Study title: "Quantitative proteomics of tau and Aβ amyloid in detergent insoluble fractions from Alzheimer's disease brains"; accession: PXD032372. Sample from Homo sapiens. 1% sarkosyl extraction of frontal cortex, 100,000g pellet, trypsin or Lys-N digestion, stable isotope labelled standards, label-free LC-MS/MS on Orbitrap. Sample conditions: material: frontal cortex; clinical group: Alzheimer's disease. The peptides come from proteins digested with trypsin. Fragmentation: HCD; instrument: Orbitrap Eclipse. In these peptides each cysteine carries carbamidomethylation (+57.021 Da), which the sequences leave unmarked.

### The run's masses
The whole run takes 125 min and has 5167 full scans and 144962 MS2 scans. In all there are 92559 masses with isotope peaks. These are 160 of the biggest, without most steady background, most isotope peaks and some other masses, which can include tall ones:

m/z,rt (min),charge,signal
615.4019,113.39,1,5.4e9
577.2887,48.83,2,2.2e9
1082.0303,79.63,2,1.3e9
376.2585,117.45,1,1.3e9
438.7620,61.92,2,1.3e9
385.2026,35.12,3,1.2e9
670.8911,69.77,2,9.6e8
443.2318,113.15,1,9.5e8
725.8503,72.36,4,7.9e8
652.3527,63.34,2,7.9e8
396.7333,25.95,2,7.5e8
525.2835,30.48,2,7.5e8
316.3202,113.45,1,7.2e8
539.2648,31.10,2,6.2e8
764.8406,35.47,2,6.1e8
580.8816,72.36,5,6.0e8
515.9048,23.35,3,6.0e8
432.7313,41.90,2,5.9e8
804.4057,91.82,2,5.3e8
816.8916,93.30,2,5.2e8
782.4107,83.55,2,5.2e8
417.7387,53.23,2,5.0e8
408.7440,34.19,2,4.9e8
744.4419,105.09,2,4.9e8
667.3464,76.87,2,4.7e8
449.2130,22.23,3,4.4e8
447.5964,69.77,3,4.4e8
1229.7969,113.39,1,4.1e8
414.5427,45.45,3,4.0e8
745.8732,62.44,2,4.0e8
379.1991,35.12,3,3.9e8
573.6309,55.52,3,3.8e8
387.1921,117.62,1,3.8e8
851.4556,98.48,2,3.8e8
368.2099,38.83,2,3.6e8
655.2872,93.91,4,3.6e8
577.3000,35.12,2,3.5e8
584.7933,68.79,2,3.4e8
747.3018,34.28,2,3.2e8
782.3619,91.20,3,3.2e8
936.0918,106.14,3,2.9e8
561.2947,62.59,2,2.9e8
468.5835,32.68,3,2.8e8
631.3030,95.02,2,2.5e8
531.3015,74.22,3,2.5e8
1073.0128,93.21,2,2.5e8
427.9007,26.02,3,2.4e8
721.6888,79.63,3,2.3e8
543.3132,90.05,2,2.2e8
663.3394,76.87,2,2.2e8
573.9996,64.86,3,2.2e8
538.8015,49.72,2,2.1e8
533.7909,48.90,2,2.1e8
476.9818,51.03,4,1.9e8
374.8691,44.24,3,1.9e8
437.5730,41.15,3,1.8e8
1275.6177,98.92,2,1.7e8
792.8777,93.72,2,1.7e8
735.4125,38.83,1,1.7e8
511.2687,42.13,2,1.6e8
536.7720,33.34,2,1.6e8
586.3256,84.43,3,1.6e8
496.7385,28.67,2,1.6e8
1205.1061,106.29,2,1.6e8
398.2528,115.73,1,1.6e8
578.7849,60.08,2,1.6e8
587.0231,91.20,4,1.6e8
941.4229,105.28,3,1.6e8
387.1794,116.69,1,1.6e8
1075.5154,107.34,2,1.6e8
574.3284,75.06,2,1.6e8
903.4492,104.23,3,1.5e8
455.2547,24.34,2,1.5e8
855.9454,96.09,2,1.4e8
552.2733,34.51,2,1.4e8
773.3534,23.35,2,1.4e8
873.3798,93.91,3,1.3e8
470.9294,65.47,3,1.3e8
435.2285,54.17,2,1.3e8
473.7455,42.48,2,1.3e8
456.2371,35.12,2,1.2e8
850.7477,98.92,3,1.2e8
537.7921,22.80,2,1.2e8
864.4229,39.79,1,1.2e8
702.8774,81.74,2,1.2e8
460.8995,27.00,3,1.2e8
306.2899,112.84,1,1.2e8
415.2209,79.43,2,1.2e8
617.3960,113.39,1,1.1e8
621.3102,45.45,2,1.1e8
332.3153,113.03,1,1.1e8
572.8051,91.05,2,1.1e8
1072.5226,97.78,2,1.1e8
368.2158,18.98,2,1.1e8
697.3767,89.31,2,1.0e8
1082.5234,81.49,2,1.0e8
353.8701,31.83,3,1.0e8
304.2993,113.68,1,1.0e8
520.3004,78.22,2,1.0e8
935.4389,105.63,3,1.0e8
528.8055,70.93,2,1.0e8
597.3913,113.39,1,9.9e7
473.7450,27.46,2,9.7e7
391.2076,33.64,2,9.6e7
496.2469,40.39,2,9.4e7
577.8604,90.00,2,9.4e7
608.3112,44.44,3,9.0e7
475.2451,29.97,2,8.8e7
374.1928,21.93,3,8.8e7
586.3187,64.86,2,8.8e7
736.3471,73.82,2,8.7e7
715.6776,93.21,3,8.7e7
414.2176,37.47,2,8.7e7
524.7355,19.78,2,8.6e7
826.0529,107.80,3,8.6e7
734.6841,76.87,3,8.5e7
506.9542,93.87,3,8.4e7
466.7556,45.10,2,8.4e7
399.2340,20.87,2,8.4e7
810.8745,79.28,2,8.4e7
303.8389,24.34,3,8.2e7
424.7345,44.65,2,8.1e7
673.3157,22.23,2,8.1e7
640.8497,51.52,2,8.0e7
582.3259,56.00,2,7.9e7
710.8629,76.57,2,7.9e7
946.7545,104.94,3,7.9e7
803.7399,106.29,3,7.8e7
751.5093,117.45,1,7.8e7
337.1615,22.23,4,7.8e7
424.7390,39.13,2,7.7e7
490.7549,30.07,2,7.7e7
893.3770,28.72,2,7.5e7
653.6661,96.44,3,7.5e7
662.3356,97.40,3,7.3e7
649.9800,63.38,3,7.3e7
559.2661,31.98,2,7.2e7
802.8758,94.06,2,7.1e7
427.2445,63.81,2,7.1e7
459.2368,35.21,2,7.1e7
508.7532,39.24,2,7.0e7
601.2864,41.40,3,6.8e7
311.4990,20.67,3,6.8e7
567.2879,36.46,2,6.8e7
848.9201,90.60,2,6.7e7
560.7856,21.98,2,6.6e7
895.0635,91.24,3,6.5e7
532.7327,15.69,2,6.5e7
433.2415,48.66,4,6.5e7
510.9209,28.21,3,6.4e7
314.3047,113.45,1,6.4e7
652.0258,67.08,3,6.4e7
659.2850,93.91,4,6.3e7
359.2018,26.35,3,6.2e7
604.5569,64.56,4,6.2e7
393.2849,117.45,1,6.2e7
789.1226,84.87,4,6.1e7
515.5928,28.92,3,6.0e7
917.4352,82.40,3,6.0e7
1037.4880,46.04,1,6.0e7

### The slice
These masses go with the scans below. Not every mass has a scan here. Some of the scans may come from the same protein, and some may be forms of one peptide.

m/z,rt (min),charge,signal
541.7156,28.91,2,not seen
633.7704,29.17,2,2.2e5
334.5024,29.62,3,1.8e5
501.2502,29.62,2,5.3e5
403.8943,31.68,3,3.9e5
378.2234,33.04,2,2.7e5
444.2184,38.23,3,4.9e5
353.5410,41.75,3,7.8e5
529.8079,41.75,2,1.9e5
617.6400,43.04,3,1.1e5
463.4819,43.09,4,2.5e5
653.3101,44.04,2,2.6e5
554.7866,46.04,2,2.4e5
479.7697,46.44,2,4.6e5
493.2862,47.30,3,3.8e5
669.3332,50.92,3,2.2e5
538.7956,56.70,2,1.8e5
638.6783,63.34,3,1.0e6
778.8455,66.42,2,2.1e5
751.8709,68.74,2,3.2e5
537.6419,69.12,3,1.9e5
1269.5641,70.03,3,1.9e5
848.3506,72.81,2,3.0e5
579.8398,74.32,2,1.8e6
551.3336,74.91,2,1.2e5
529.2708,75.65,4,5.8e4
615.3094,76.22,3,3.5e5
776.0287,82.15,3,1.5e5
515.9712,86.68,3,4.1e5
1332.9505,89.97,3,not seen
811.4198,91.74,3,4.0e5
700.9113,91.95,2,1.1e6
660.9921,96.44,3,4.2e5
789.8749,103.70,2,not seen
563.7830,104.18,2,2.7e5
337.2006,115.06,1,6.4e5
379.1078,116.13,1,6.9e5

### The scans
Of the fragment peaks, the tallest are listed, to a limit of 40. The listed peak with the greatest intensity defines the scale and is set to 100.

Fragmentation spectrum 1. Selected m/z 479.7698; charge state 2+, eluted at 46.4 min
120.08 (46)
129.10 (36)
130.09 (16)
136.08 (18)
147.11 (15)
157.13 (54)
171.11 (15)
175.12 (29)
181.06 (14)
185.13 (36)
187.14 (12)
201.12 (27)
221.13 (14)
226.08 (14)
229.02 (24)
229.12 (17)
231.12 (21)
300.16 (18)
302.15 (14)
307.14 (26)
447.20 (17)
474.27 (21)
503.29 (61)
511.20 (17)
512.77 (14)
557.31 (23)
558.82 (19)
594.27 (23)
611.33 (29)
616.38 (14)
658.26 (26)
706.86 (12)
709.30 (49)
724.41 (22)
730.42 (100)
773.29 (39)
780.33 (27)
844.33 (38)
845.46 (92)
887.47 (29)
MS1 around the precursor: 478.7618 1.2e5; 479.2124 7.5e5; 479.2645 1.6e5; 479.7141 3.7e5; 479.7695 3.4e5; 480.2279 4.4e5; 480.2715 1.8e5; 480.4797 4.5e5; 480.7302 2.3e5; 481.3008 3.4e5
Ranked matches:
1) IDGGITGGLR	99%
Protein: Chromodomain-helicase-DNA-binding protein 5 (CHD5, Q8TDI0)
Fragment matches:
175.12 → y1
201.12 → a2
229.12 → b2
503.29 → y5
616.38 → y6
730.42 → y8
Likely also present: IADFGM[Oxidation]CK, 2+, precursor 479.21. Ions: y1 147.11, b2 185.13, b3 300.16, y2 307.14, y4 511.20, y6 773.29, y7 844.33

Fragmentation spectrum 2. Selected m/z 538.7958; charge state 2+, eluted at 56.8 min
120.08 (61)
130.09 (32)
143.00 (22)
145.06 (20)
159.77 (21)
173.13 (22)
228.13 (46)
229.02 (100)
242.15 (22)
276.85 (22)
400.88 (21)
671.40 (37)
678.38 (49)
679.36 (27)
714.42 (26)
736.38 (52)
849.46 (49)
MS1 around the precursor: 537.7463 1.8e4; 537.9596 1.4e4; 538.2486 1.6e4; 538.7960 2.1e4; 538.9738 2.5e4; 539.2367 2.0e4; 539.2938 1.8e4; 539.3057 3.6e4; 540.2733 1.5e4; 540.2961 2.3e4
Ranked matches:
1) LNIGGGGLGYR	90%
Protein: ATP-dependent RNA helicase DDX42 (DDX42, Q86XP3)
Fragment matches:
228.13 → b2
679.36 → y7
736.38 → y8
849.46 → y9

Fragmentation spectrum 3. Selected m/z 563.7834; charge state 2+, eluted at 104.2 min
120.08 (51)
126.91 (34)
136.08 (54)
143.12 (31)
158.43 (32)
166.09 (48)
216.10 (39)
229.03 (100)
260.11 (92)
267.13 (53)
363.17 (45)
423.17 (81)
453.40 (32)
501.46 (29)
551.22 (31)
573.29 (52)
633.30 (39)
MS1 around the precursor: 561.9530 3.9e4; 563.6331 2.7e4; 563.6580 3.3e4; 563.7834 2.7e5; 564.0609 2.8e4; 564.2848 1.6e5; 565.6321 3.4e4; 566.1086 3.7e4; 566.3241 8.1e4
Ranked matches:
1) VCYLPLNTF	99%
Protein: FERM, ARHGEF and pleckstrin domain-containing protein 1 (FARP1, Q9Y4F1) (or a close relative)
Fragment matches:
120.08 → immonium F
136.08 → immonium Y
166.09 → y1
216.10 → int(NT)
260.11 → b2
267.13 → y2
363.17 → y3-H2O
423.17 → b3
573.29 → y5-H2O
633.30 → b5

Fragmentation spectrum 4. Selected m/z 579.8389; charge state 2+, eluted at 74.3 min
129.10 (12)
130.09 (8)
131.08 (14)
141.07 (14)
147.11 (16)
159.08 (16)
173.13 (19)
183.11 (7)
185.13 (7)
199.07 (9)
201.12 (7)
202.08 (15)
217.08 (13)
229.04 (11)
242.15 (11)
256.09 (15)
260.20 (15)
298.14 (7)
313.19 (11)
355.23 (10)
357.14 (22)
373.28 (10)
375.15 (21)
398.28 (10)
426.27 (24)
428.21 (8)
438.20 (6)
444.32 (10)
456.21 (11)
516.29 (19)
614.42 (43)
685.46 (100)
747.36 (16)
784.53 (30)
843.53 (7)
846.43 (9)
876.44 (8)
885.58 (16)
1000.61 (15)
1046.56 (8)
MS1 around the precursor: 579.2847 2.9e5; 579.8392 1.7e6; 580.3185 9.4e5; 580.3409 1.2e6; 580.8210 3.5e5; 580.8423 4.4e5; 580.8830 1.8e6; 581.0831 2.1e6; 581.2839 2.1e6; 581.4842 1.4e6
Ranked matches:
1) GTDTVAGLALIK	99%
Protein: Nicotinamide phosphoribosyltransferase (NAMPT, P43490)
Fragment matches:
129.10 → y1-H2O
130.09 → y1-NH3
131.08 → a2
141.07 → b2-H2O
147.11 → y1
159.08 → b2
173.13 → int(TV-CO)
183.11 → int(TV-H2O)
185.13 → int(LA)
199.07 → int(TD-H2O)
201.12 → int(TV)
217.08 → int(TD)
242.15 → int(AGL)
256.09 → b3-H2O
260.20 → y2
313.19 → int(AGLA)
355.23 → int(GLAL)
357.14 → b4-H2O
373.28 → y3
375.15 → b4
444.32 → y4
456.21 → b5-H2O
614.42 → y6
685.46 → y7
784.53 → y8
885.58 → y9
1000.61 → y10

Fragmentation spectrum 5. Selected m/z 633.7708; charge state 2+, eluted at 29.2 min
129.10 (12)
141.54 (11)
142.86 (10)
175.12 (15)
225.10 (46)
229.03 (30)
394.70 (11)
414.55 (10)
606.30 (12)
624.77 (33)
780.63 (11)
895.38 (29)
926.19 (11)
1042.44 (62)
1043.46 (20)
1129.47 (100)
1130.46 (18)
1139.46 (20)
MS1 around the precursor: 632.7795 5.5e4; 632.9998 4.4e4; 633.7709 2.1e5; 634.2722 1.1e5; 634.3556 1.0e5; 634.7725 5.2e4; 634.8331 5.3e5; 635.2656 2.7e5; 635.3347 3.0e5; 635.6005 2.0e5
Ranked matches:
1) HSFCEGCITR	99%
Protein: Probable E3 ubiquitin-protein ligase DTX3 (DTX3, Q8N9I9)
Fragment matches:
175.12 → y1
225.10 → b2
606.30 → y5
624.77 → prec-H2O^2
895.38 → y7
1042.44 → y8
1129.47 → y9

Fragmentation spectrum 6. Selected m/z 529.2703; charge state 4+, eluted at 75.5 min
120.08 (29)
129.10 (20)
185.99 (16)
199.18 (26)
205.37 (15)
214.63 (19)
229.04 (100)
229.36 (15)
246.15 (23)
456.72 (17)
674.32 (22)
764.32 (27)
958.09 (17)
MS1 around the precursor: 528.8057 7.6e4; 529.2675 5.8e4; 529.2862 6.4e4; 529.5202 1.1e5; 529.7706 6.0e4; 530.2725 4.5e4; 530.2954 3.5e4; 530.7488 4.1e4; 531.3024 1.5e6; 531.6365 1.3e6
Ranked matches:
1) NRFDCAIVLLTHGANADAR	60%
Protein: 85/88 kDa calcium-independent phospholipase A2 (PLA2G6, O60733), if the peptide is right
Fragment matches:
120.08 → immonium F
246.15 → y2
456.72 → y9^2
674.32 → y7
764.32 → b6

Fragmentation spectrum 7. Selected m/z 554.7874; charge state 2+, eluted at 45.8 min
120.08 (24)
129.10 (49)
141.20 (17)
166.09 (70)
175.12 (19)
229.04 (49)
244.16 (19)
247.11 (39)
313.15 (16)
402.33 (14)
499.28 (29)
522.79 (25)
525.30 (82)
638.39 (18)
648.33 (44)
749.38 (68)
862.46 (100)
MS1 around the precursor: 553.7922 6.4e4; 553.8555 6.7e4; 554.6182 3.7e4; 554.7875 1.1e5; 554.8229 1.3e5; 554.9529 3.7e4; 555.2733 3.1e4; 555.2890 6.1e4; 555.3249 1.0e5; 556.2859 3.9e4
Ranked matches:
1) VM[Oxidation]LTGTLSDR	90%
Protein: 85/88 kDa calcium-independent phospholipase A2 (PLA2G6, O60733)
Fragment matches:
175.12 → y1
247.11 → b2
522.79 → prec-CH4SO^2
648.33 → y6
749.38 → y7
862.46 → y8

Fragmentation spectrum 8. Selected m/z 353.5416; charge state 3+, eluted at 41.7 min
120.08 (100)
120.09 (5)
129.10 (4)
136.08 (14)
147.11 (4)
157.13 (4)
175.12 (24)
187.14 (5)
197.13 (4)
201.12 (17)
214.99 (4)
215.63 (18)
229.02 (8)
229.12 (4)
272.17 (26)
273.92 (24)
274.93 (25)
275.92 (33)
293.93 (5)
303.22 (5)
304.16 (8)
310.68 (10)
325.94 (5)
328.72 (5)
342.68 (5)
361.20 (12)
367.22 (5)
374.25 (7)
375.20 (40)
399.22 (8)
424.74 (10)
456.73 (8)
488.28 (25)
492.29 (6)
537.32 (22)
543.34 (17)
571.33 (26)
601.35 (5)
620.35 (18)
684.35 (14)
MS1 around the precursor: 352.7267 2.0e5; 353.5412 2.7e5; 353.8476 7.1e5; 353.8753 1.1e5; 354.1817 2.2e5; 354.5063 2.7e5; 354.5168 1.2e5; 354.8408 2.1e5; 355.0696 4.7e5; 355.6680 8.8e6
Ranked matches:
1) FRGPLLAER	99%
Protein: Ubiquitin carboxyl-terminal hydrolase CYLD (CYLD, Q9NQC7)
Fragment matches:
120.08 → immonium F
175.12 → y1
304.16 → y2
361.20 → b3
375.20 → y3
488.28 → y4
543.34 → a5
571.33 → b5

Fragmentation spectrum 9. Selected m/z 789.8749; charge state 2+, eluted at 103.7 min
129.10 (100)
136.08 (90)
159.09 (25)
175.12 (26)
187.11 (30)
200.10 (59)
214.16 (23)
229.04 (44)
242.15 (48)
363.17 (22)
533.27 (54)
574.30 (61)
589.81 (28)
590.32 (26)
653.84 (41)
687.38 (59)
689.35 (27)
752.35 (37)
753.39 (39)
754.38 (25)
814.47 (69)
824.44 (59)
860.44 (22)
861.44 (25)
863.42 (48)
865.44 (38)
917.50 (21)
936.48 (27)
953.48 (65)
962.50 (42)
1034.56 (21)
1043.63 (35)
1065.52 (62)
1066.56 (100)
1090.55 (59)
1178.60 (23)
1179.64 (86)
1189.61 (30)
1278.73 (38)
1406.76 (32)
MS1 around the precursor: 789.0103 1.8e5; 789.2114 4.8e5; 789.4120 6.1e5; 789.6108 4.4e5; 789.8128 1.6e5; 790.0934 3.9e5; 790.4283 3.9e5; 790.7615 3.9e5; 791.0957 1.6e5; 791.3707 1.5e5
Ranked matches: unknown
A peptide near this m/z would explain some peaks: KVHEEEIAELQAQIQYAQISVEM[Oxidation]DVTKPDLSAALK, 5+, precursor 789.01. Ions: b6 752.35, y8 814.47, b7 865.44, b8 936.48, b9 1065.52, b10 1178.60

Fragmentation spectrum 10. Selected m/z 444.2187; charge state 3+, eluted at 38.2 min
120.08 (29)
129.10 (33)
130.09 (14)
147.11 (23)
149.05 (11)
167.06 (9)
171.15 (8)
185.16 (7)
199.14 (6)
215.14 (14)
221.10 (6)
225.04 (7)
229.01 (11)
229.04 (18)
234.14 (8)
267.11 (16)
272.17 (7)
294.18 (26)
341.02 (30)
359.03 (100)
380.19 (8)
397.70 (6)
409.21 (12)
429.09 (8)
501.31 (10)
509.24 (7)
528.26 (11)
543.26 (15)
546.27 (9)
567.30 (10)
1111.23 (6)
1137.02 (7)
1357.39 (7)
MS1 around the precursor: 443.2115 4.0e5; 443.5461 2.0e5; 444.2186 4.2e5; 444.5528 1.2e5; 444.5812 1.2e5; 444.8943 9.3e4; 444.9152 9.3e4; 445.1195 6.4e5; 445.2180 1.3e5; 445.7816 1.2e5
Ranked matches: none found

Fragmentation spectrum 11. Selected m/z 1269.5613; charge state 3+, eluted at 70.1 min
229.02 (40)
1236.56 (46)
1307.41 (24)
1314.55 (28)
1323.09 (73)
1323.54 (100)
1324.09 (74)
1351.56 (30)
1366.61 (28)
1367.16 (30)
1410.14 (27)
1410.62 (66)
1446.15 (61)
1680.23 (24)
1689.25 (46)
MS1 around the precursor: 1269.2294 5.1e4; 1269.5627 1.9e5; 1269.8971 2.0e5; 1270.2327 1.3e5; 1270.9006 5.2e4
Ranked matches: unknown

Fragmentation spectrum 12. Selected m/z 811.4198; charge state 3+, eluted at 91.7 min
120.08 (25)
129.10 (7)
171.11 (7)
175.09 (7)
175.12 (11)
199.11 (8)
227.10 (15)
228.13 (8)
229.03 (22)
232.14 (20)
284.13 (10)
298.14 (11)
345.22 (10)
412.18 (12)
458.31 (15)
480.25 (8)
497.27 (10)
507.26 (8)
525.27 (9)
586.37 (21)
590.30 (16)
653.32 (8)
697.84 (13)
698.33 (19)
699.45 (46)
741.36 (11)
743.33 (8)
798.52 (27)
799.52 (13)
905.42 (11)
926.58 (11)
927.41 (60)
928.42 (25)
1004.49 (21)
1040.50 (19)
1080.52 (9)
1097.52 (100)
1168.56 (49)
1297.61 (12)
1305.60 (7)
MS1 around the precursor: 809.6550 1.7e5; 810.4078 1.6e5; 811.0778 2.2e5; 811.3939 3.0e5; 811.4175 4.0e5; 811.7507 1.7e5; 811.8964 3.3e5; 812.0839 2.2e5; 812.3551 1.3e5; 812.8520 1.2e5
Ranked matches:
1) GETVFHYAVQGDNSQVLQLLGR via the M+1 peak	90%
Protein: 85/88 kDa calcium-independent phospholipase A2 (PLA2G6, O60733)
Fragment matches:
120.08 → immonium F
175.12 → y1
232.14 → y2
345.22 → y3
458.31 → y4
586.37 → y5
653.32 → b6-H2O
699.45 → y6
798.52 → y7
905.42 → b8
926.58 → y8
1004.49 → b9

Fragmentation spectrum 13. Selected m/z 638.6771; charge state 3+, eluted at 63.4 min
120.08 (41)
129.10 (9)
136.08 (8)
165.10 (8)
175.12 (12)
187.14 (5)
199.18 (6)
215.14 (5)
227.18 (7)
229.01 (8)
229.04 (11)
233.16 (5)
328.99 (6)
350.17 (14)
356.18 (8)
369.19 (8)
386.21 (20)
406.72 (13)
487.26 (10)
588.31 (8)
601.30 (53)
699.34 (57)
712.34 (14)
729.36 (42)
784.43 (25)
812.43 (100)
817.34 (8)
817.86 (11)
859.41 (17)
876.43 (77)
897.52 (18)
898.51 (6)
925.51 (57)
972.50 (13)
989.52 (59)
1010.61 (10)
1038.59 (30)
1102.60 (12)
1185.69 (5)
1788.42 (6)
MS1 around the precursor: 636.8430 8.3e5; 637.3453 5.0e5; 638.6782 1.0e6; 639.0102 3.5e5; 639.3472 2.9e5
Ranked matches:
1) VREEGQLILFQNTPNR	99%
Protein: 85/88 kDa calcium-independent phospholipase A2 (PLA2G6, O60733)
Fragment matches:
120.08 → b2-NH3^2
175.12 → y1
199.18 → int(LI-CO)
227.18 → int(LI)
350.17 → b6^2
369.19 → y3-NH3
386.21 → y3
406.72 → b7^2
487.26 → y4
601.30 → y5
699.34 → b6
712.34 → y6-NH3
729.36 → y6
784.43 → a7
812.43 → b7
859.41 → y7-NH3
876.43 → y7
897.52 → a8
925.51 → b8
972.50 → y8-NH3
989.52 → y8
1038.59 → b9
1102.60 → y9

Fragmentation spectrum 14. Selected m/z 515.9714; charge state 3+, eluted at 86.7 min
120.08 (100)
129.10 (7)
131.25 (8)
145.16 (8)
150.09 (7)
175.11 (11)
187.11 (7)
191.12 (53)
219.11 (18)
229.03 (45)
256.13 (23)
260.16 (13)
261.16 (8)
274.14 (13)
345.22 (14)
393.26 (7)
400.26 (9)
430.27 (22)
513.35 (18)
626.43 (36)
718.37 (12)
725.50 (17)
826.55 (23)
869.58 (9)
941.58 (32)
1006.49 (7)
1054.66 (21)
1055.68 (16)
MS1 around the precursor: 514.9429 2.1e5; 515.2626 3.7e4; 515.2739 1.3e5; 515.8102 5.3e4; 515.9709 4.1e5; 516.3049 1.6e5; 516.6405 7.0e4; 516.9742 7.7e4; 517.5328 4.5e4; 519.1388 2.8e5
Ranked matches:
1) AFSSVLDTVLLRPK	99%
Protein: Ubiquitin carboxyl-terminal hydrolase CYLD (CYLD, Q9NQC7)
Fragment matches:
120.08 → immonium F
129.10 → y1-H2O
187.11 → int(SV)
191.12 → a2
219.11 → b2
256.13 → int(SSV-H2O)
274.14 → int(SSV)
400.26 → y3
513.35 → y4
626.43 → y5
725.50 → y6
826.55 → y7
941.58 → y8
1054.66 → y9

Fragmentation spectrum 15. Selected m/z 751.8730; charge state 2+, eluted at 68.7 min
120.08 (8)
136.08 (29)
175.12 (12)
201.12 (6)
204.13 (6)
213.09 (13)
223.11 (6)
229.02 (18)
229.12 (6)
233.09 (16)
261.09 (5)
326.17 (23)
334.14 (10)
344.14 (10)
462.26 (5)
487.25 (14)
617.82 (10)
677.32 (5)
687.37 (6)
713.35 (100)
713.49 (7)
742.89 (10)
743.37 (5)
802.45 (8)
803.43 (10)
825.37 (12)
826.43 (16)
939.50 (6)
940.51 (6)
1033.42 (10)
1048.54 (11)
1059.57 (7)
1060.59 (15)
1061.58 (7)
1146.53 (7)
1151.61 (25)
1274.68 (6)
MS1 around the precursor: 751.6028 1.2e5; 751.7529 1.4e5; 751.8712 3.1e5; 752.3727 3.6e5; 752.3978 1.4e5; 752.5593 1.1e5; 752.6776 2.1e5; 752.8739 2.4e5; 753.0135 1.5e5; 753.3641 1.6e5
Ranked matches:
1) YSTPDLIPEGPEGK	90%
Protein: Chromodomain-helicase-DNA-binding protein 5 (CHD5, Q8TDI0)
Fragment matches:
136.08 → immonium Y
201.12 → int(DL-CO)
204.13 → y2
213.09 → int(PD)
223.11 → a2
229.12 → int(DL)
233.09 → b2-H2O
326.17 → int(PDL)
334.14 → b3-H2O
487.25 → y5
617.82 → y12-H2O^2
677.32 → b6
713.35 → y7
743.37 → prec-NH3^2
826.43 → y8
939.50 → y9
940.51 → y9+i
1151.61 → y11

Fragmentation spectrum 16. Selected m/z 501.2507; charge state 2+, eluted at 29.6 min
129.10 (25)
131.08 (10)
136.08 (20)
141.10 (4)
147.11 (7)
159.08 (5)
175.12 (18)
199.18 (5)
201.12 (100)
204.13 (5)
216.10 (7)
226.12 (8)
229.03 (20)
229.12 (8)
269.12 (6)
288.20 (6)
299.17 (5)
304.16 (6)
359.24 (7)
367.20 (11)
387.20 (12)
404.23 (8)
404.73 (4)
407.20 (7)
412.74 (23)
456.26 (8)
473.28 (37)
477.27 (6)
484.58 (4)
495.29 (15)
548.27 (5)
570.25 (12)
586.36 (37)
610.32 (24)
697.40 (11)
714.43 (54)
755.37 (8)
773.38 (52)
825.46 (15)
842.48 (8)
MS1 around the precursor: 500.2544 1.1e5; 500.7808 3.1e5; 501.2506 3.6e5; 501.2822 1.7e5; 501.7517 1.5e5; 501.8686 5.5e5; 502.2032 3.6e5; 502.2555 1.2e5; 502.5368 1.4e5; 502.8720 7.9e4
Ranked matches:
1) DIYDKYGK	99%
Protein: DnaJ homolog subfamily B member 6 (DNAJB6, O75190)
Fragment matches:
129.10 → y1-H2O
136.08 → immonium Y
147.11 → y1
201.12 → a2
204.13 → y2
229.12 → b2
367.20 → y3
387.20 → y6^2
495.29 → y4
570.25 → int(YDKY)
610.32 → y5
755.37 → y6-H2O
773.38 → y6

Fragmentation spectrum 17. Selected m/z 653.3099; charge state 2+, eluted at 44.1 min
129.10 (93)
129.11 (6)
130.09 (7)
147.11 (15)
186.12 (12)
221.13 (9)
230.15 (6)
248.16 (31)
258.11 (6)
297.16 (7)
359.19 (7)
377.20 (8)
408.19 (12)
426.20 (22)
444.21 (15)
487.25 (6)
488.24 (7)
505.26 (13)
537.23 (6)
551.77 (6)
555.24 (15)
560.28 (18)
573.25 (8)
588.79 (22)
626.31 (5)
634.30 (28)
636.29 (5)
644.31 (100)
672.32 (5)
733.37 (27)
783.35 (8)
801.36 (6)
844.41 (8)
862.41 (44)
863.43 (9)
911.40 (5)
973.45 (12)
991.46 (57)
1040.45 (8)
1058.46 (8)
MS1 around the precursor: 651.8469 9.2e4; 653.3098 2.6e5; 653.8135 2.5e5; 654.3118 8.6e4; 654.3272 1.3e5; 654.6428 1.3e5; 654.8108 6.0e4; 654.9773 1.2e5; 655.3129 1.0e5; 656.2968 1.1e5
Ranked matches:
1) EENTVVSSDPTK	90%
Protein: DNA annealing helicase and endonuclease ZRANB3 (ZRANB3, Q5FWF4)
Fragment matches:
129.10 → y1-H2O
130.09 → y1-NH3
147.11 → y1
230.15 → y2-H2O
248.16 → y2
444.21 → int(ENTV)
555.24 → b5-H2O
573.25 → b5
588.79 → y11^2
634.30 → y6
644.31 → prec-H2O^2
672.32 → b6
733.37 → y7
1040.45 → b10-H2O
1058.46 → b10

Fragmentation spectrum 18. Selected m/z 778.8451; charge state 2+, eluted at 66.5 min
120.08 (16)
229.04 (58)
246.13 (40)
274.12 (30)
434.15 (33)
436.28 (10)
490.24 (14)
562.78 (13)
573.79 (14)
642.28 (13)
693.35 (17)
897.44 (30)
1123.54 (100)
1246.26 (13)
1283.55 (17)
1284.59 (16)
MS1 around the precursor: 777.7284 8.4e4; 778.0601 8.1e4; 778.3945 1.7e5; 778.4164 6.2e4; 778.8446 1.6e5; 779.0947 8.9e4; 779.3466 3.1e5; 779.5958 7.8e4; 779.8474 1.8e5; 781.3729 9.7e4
Ranked matches:
1) CLCPEGFSLSSSGR	90%
Protein: Fibrillin-1 (FBN1, P35555)
Fragment matches:
120.08 → immonium F
246.13 → a2
274.12 → b2
434.15 → b3
693.35 → y7
897.44 → y9
1123.54 → y11

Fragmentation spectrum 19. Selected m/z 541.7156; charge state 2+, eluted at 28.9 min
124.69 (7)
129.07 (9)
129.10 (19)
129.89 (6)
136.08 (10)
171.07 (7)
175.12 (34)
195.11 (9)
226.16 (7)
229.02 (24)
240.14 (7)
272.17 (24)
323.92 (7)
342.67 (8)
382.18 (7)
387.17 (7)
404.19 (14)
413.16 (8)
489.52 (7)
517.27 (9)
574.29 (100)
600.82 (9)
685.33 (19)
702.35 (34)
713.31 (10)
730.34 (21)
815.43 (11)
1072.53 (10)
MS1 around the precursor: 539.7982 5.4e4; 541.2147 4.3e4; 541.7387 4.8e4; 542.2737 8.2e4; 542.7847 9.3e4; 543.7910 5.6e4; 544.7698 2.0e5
Ranked matches: unassigned

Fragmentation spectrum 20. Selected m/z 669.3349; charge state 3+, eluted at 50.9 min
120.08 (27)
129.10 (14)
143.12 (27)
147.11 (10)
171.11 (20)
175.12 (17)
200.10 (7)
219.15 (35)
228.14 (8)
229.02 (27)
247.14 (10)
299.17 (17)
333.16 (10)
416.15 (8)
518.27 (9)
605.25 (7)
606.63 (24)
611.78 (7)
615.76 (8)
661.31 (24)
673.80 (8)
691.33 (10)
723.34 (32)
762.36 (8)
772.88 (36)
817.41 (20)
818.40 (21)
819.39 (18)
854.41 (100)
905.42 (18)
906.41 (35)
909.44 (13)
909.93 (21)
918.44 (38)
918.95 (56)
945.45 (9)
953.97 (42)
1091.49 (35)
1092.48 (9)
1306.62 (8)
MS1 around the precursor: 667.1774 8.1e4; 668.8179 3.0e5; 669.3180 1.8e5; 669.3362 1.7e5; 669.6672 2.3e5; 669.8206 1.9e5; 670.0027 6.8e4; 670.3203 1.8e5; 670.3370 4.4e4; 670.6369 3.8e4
Ranked matches:
1) VAQYVVREEDGVEEVER	99%
Protein: Chromodomain-helicase-DNA-binding protein 5 (CHD5, Q8TDI0)
Fragment matches:
143.12 → a2
171.11 → b2
175.12 → y1
200.10 → int(AQ)
299.17 → b3
661.31 → y5
723.34 → y12^2
772.88 → y13^2
817.41 → y7
854.41 → y14^2
909.44 → y15-H2O^2
909.93 → y15-NH3^2
918.44 → y15^2
918.95 → y15^2+i
945.45 → y16-NH3^2
953.97 → y16^2

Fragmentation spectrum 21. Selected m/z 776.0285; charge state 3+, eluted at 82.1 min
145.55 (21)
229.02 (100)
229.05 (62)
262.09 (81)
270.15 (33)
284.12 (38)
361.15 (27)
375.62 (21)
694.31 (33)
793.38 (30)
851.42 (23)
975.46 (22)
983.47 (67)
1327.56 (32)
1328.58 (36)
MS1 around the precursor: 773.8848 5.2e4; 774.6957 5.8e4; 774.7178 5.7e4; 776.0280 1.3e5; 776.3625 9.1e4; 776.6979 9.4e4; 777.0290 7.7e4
Ranked matches:
1) TCVPADINKEEEFVEEFNR	90%
Protein: E3 ubiquitin-protein ligase XIAP (XIAP, P98170)
Fragment matches:
262.09 → b2
284.12 → int(PAD)
361.15 → b3
694.31 → y5
793.38 → y6
983.47 → y16^2
1327.56 → y10

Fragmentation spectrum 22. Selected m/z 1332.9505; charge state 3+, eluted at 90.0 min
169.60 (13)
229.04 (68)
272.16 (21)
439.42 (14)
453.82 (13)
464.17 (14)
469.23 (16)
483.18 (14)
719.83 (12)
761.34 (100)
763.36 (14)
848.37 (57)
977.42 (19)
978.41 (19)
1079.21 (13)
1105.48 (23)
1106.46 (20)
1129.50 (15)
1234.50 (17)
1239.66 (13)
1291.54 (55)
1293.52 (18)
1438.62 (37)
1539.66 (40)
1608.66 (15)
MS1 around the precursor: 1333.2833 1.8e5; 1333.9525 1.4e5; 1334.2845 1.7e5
Ranked matches:
1) SLASQPTELNSEVLEQSQQSTSLTFGEGAESPGGQSCR	60%
Protein: FERM, ARHGEF and pleckstrin domain-containing protein 1 (FARP1, Q9Y4F1), if the peptide is right
Fragment matches:
272.16 → b3
469.23 → b5-H2O
761.34 → y7
848.37 → y8
977.42 → y9
1105.48 → y11
1234.50 → y12
1291.54 → y13
1438.62 → y14
1539.66 → y15

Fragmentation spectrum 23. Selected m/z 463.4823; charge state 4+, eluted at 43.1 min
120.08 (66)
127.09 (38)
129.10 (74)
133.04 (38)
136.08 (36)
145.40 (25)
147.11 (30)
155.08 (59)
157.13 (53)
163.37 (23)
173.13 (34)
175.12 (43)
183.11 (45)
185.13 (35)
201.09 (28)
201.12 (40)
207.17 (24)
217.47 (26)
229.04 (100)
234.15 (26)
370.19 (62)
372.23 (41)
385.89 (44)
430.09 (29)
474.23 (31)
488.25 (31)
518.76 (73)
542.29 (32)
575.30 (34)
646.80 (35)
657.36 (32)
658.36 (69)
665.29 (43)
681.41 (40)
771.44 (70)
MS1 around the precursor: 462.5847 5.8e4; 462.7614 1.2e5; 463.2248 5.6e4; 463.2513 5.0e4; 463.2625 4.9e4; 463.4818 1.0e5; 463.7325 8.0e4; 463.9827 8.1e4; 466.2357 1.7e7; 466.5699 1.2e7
Ranked matches:
1) LAEVECLAESHQHLSK	90%
Protein: Chromodomain-helicase-DNA-binding protein 5 (CHD5, Q8TDI0)
Fragment matches:
129.10 → y1-H2O
133.04 → immonium C(cam)
147.11 → y1
157.13 → a2
185.13 → b2
234.15 → y2
474.23 → y8-H2O^2
518.76 → y9^2
542.29 → b5
575.30 → y10^2
646.80 → y11-NH3^2

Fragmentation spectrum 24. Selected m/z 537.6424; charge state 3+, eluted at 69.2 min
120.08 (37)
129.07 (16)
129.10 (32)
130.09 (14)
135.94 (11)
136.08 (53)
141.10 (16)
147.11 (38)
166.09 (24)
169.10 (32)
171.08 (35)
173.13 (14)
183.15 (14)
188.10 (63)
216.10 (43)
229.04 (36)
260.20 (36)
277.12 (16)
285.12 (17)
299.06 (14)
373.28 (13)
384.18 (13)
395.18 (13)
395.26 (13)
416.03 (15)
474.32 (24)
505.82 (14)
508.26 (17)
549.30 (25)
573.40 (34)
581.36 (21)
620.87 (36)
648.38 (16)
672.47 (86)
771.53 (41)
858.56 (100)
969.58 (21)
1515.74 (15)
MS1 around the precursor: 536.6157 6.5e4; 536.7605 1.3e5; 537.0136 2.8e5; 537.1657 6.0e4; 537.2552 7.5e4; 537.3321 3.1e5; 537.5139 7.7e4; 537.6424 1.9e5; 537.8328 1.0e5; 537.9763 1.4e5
Ranked matches:
1) [Gln->pyro-Glu]-QQLERDSVVLSLLK	99%
Protein: Centromere/kinetochore protein zw10 homolog (ZW10, O43264)
Fragment matches:
129.10 → y1-H2O
130.09 → y1-NH3
147.11 → y1
260.20 → y2
373.28 → y3
573.40 → y5
620.87 → y11-H2O^2
672.47 → y6
771.53 → y7
858.56 → y8

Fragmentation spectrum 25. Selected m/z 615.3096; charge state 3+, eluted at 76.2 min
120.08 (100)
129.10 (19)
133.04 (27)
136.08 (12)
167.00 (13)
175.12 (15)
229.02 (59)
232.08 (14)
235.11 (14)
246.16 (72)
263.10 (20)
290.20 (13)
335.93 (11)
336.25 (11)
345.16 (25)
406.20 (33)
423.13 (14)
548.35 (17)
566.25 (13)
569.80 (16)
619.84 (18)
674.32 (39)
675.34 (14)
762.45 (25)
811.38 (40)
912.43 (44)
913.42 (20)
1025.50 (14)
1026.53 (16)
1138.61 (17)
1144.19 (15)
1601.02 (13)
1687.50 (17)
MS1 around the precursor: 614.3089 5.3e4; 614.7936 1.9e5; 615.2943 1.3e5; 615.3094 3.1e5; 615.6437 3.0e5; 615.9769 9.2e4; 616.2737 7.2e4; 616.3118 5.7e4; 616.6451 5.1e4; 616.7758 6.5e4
Ranked matches:
1) FDCAIVLLTHGANADAR	99%
Protein: 85/88 kDa calcium-independent phospholipase A2 (PLA2G6, O60733)
Fragment matches:
120.08 → immonium F
133.04 → immonium C(cam)
175.12 → y1
232.08 → int(CA)
235.11 → a2
246.16 → y2
263.10 → b2
345.16 → int(CAI)
406.20 → y8^2
423.13 → b3
569.80 → y11^2
674.32 → y7
811.38 → y8
912.43 → y9
1025.50 → y10

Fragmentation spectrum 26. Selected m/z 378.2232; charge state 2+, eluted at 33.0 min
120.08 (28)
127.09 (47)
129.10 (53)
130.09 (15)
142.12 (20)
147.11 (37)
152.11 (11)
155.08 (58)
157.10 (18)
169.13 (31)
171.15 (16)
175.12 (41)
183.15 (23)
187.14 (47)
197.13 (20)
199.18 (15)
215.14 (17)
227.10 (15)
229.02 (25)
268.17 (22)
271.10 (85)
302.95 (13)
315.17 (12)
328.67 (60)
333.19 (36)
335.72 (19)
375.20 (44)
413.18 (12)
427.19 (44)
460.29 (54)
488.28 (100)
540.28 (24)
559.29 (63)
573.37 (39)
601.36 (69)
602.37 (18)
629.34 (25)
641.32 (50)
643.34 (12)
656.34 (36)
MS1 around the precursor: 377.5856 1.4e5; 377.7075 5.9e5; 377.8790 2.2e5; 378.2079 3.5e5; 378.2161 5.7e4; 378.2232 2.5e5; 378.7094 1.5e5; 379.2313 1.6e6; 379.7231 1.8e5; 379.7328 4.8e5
Compared with scan 8, this peptide measures about 303.17 Da lighter. Shared peaks include that scan's y1, y3 and y4. Moved by the same mass: that scan's b5 to 268.17 (b3 here).
Ranked matches:
1) GPLLAER	90%
Protein: Ubiquitin carboxyl-terminal hydrolase CYLD (CYLD, Q9NQC7) (or a close relative)
Fragment matches:
127.09 → a2
155.08 → b2
175.12 → y1
268.17 → b3
375.20 → y3
488.28 → y4
601.36 → y5

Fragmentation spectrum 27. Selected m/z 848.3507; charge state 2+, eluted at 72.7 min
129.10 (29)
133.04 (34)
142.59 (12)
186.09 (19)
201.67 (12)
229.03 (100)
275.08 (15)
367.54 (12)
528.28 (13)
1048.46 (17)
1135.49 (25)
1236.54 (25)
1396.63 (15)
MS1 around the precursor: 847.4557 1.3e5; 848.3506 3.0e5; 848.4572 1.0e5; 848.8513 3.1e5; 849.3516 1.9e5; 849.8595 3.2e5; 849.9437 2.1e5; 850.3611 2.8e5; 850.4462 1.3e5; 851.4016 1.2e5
Ranked matches:
1) NANCTSDFEEYFAK	90%
Protein: Zinc finger E-box-binding homeobox 2 (ZEB2, O60315)
Fragment matches:
129.10 → y1-H2O
133.04 → immonium C(cam)
186.09 → b2
528.28 → y4
1048.46 → y8
1135.49 → y9
1236.54 → y10

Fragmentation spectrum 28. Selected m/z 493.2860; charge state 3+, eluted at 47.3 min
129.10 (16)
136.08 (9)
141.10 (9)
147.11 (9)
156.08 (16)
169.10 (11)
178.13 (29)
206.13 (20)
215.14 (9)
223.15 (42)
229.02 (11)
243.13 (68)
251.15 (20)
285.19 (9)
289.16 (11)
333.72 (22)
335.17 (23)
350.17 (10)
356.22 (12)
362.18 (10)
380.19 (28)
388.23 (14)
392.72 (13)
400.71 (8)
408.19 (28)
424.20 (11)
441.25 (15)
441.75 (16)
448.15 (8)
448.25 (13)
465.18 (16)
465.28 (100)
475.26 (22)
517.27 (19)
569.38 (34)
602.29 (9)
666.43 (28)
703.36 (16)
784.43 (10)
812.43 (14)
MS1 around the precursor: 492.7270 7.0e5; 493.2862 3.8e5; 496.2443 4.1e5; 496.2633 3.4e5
Ranked matches:
1) SDRDKPLPPLLAR	90%
Protein: Chromodomain-helicase-DNA-binding protein 5 (CHD5, Q8TDI0)
Fragment matches:
285.19 → y5^2
333.72 → y6^2
350.17 → b6^2
569.38 → y5
602.29 → b5
666.43 → y6
784.43 → a7
812.43 → b7

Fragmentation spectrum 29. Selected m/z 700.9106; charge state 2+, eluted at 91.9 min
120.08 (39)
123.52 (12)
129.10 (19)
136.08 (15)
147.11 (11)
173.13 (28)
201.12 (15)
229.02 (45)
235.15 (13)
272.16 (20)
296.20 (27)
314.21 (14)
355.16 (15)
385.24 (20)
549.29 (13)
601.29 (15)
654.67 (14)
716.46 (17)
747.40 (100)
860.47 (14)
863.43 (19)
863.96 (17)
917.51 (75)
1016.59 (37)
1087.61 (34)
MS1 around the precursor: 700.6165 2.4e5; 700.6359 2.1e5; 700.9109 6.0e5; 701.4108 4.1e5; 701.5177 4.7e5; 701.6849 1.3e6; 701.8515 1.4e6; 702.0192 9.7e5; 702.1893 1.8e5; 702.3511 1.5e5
Ranked matches:
1) ISIAVGLPQEFVK	99%
Protein: Zinc finger E-box-binding homeobox 2 (ZEB2, O60315)
Fragment matches:
120.08 → immonium F
129.10 → y1-H2O
147.11 → y1
173.13 → a2
201.12 → b2
272.16 → int(SIA)
296.20 → b3-H2O
314.21 → b3
355.16 → int(PQE)
385.24 → b4
747.40 → y6
917.51 → y8
1087.61 → y10

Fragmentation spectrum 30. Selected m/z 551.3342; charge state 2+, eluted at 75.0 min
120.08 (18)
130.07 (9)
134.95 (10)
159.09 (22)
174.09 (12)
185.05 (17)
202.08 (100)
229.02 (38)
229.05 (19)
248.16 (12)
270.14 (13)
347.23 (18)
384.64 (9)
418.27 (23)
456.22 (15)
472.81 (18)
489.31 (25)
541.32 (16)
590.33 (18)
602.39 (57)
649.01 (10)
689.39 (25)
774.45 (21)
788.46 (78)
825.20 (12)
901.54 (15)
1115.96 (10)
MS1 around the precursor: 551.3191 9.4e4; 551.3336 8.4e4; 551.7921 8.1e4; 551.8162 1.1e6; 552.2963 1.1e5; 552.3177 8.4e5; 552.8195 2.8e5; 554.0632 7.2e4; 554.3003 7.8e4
Ranked matches:
1) LSIVVSLGTGR	90%
Protein: 85/88 kDa calcium-independent phospholipase A2 (PLA2G6, O60733)
Fragment matches:
590.33 → y6
689.39 → y7
788.46 → y8
901.54 → y9

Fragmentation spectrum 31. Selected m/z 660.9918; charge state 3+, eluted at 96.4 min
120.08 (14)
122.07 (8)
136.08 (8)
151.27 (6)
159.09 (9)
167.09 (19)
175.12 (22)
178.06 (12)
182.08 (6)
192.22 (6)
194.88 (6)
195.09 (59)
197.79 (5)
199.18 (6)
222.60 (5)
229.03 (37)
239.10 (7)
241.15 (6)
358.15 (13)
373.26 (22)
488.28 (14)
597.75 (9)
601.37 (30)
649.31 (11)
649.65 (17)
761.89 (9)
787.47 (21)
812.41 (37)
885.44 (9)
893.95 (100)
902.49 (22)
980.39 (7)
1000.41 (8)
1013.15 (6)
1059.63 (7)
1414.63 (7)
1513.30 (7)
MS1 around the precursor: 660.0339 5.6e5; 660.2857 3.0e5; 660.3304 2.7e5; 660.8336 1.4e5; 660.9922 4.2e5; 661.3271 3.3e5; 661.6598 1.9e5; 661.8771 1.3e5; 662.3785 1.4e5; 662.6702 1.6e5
Ranked matches:
1) GHYTEGAELVDSVLDVVR, carrying a sodium ion in place of a proton (+21.982 Da) at an undetermined site	90%
Protein: Tubulin beta-4B chain (TUBB4B, P68371) (or a close relative)
Fragment matches:
136.08 → immonium Y
167.09 → a2
175.12 → y1
195.09 → b2
358.15 → b3
373.26 → y3
488.28 → y4
597.75 → b11^2
601.37 → y5
761.89 → y14^2
787.47 → y7
812.41 → y15^2
885.44 → y16-NH3^2
893.95 → y16^2
902.49 → y8
980.39 → b9

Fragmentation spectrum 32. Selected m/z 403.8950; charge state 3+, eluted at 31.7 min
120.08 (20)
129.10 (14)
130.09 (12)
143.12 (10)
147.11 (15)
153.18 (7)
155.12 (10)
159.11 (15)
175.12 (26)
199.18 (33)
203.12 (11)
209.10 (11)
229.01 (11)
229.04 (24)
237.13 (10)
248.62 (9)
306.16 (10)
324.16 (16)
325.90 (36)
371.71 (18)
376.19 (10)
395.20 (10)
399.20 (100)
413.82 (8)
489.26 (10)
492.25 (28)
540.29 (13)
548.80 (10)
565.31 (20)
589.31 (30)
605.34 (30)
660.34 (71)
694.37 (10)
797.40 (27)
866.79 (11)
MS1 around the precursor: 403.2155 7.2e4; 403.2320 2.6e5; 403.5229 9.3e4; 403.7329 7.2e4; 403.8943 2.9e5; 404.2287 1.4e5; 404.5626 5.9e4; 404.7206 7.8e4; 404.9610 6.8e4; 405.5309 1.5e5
Ranked matches:
1) LISVHANVNSR	99%
Protein: Rabankyrin-5 (ANKFY1, Q9P2R3)
Fragment matches:
175.12 → y1
199.18 → a2
209.10 → int(HA)
237.13 → int(VH)
306.16 → int(SVH-H2O)
324.16 → int(SVH)
376.19 → y3
399.20 → y7^2
492.25 → y9^2
548.80 → y10^2
589.31 → y5
660.34 → y6
797.40 → y7

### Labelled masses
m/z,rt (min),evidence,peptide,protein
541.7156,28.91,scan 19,unassigned,-
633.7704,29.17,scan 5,HSFCEGCITR,DTX3
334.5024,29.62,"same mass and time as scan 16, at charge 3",DIYDKYGK,DNAJB6
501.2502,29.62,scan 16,DIYDKYGK,DNAJB6
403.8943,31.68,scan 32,LISVHANVNSR,ANKFY1
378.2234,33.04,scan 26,GPLLAER,CYLD (or a close relative)
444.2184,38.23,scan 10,unassigned,-
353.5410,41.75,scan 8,FRGPLLAER,CYLD
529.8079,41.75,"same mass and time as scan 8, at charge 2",FRGPLLAER,CYLD
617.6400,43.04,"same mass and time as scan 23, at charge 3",LAEVECLAESHQHLSK,CHD5
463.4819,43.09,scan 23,LAEVECLAESHQHLSK,CHD5
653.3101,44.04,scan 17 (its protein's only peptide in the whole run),EENTVVSSDPTK,ZRANB3 (rests on one peptide)
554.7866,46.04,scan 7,VM[Oxidation]LTGTLSDR,PLA2G6
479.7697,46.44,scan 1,IDGGITGGLR,CHD5
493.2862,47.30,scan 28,SDRDKPLPPLLAR,CHD5
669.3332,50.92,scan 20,VAQYVVREEDGVEEVER,CHD5
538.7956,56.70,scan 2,LNIGGGGLGYR,DDX42
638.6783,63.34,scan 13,VREEGQLILFQNTPNR,PLA2G6
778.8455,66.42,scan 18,CLCPEGFSLSSSGR,FBN1
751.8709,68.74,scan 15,YSTPDLIPEGPEGK,CHD5
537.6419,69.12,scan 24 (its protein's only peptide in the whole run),[Gln->pyro-Glu]-QQLERDSVVLSLLK,ZW10 (rests on one peptide)
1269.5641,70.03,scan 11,unassigned,-
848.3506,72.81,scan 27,NANCTSDFEEYFAK,ZEB2
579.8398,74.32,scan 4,GTDTVAGLALIK,NAMPT
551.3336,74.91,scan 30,LSIVVSLGTGR,PLA2G6
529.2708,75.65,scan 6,NRFDCAIVLLTHGANADAR (uncertain),"PLA2G6, if the peptide is right"
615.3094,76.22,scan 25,FDCAIVLLTHGANADAR,PLA2G6
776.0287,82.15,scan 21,TCVPADINKEEEFVEEFNR,XIAP
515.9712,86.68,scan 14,AFSSVLDTVLLRPK,CYLD
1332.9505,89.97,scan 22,SLASQPTELNSEVLEQSQQSTSLTFGEGAESPGGQSCR (uncertain),"FARP1, if the peptide is right"
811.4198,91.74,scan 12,GETVFHYAVQGDNSQVLQLLGR via the M+1 peak,PLA2G6
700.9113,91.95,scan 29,ISIAVGLPQEFVK,ZEB2
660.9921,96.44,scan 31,"GHYTEGAELVDSVLDVVR plus a sodium ion in place of a proton (+21.982 Da), site not determined",TUBB4B (or a close relative)
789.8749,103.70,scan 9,unassigned,-
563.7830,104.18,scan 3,VCYLPLNTF,FARP1 (or a close relative)
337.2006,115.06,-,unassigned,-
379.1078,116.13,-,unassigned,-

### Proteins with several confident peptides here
- Scans 1, 15, 20, 23 and 28: 5 peptides of Chromodomain-helicase-DNA-binding protein 5 (CHD5, Q8TDI0). These scans cover residues 1070-1079, 1290-1306, 1402-1414, 1524-1537 and 1829-1844 of its 1954 residues.
- Scans 7, 12, 13, 25 and 30: 5 peptides of 85/88 kDa calcium-independent phospholipase A2 (PLA2G6, O60733). These scans cover residues 38-53, 186-207, 330-346, 582-591 and 687-697 of its 806 residues. Scan 6 may belong here too.
- Scans 8, 14 and 26: 3 peptides of Ubiquitin carboxyl-terminal hydrolase CYLD (CYLD, Q9NQC7). These scans cover residues 148-156 and 612-625 of its 956 residues. 1 of the peptides could also come from a close relative.
- Scans 27 and 29: 2 peptides of Zinc finger E-box-binding homeobox 2 (ZEB2, O60315). These scans cover residues 137-150 and 677-689 of its 1214 residues.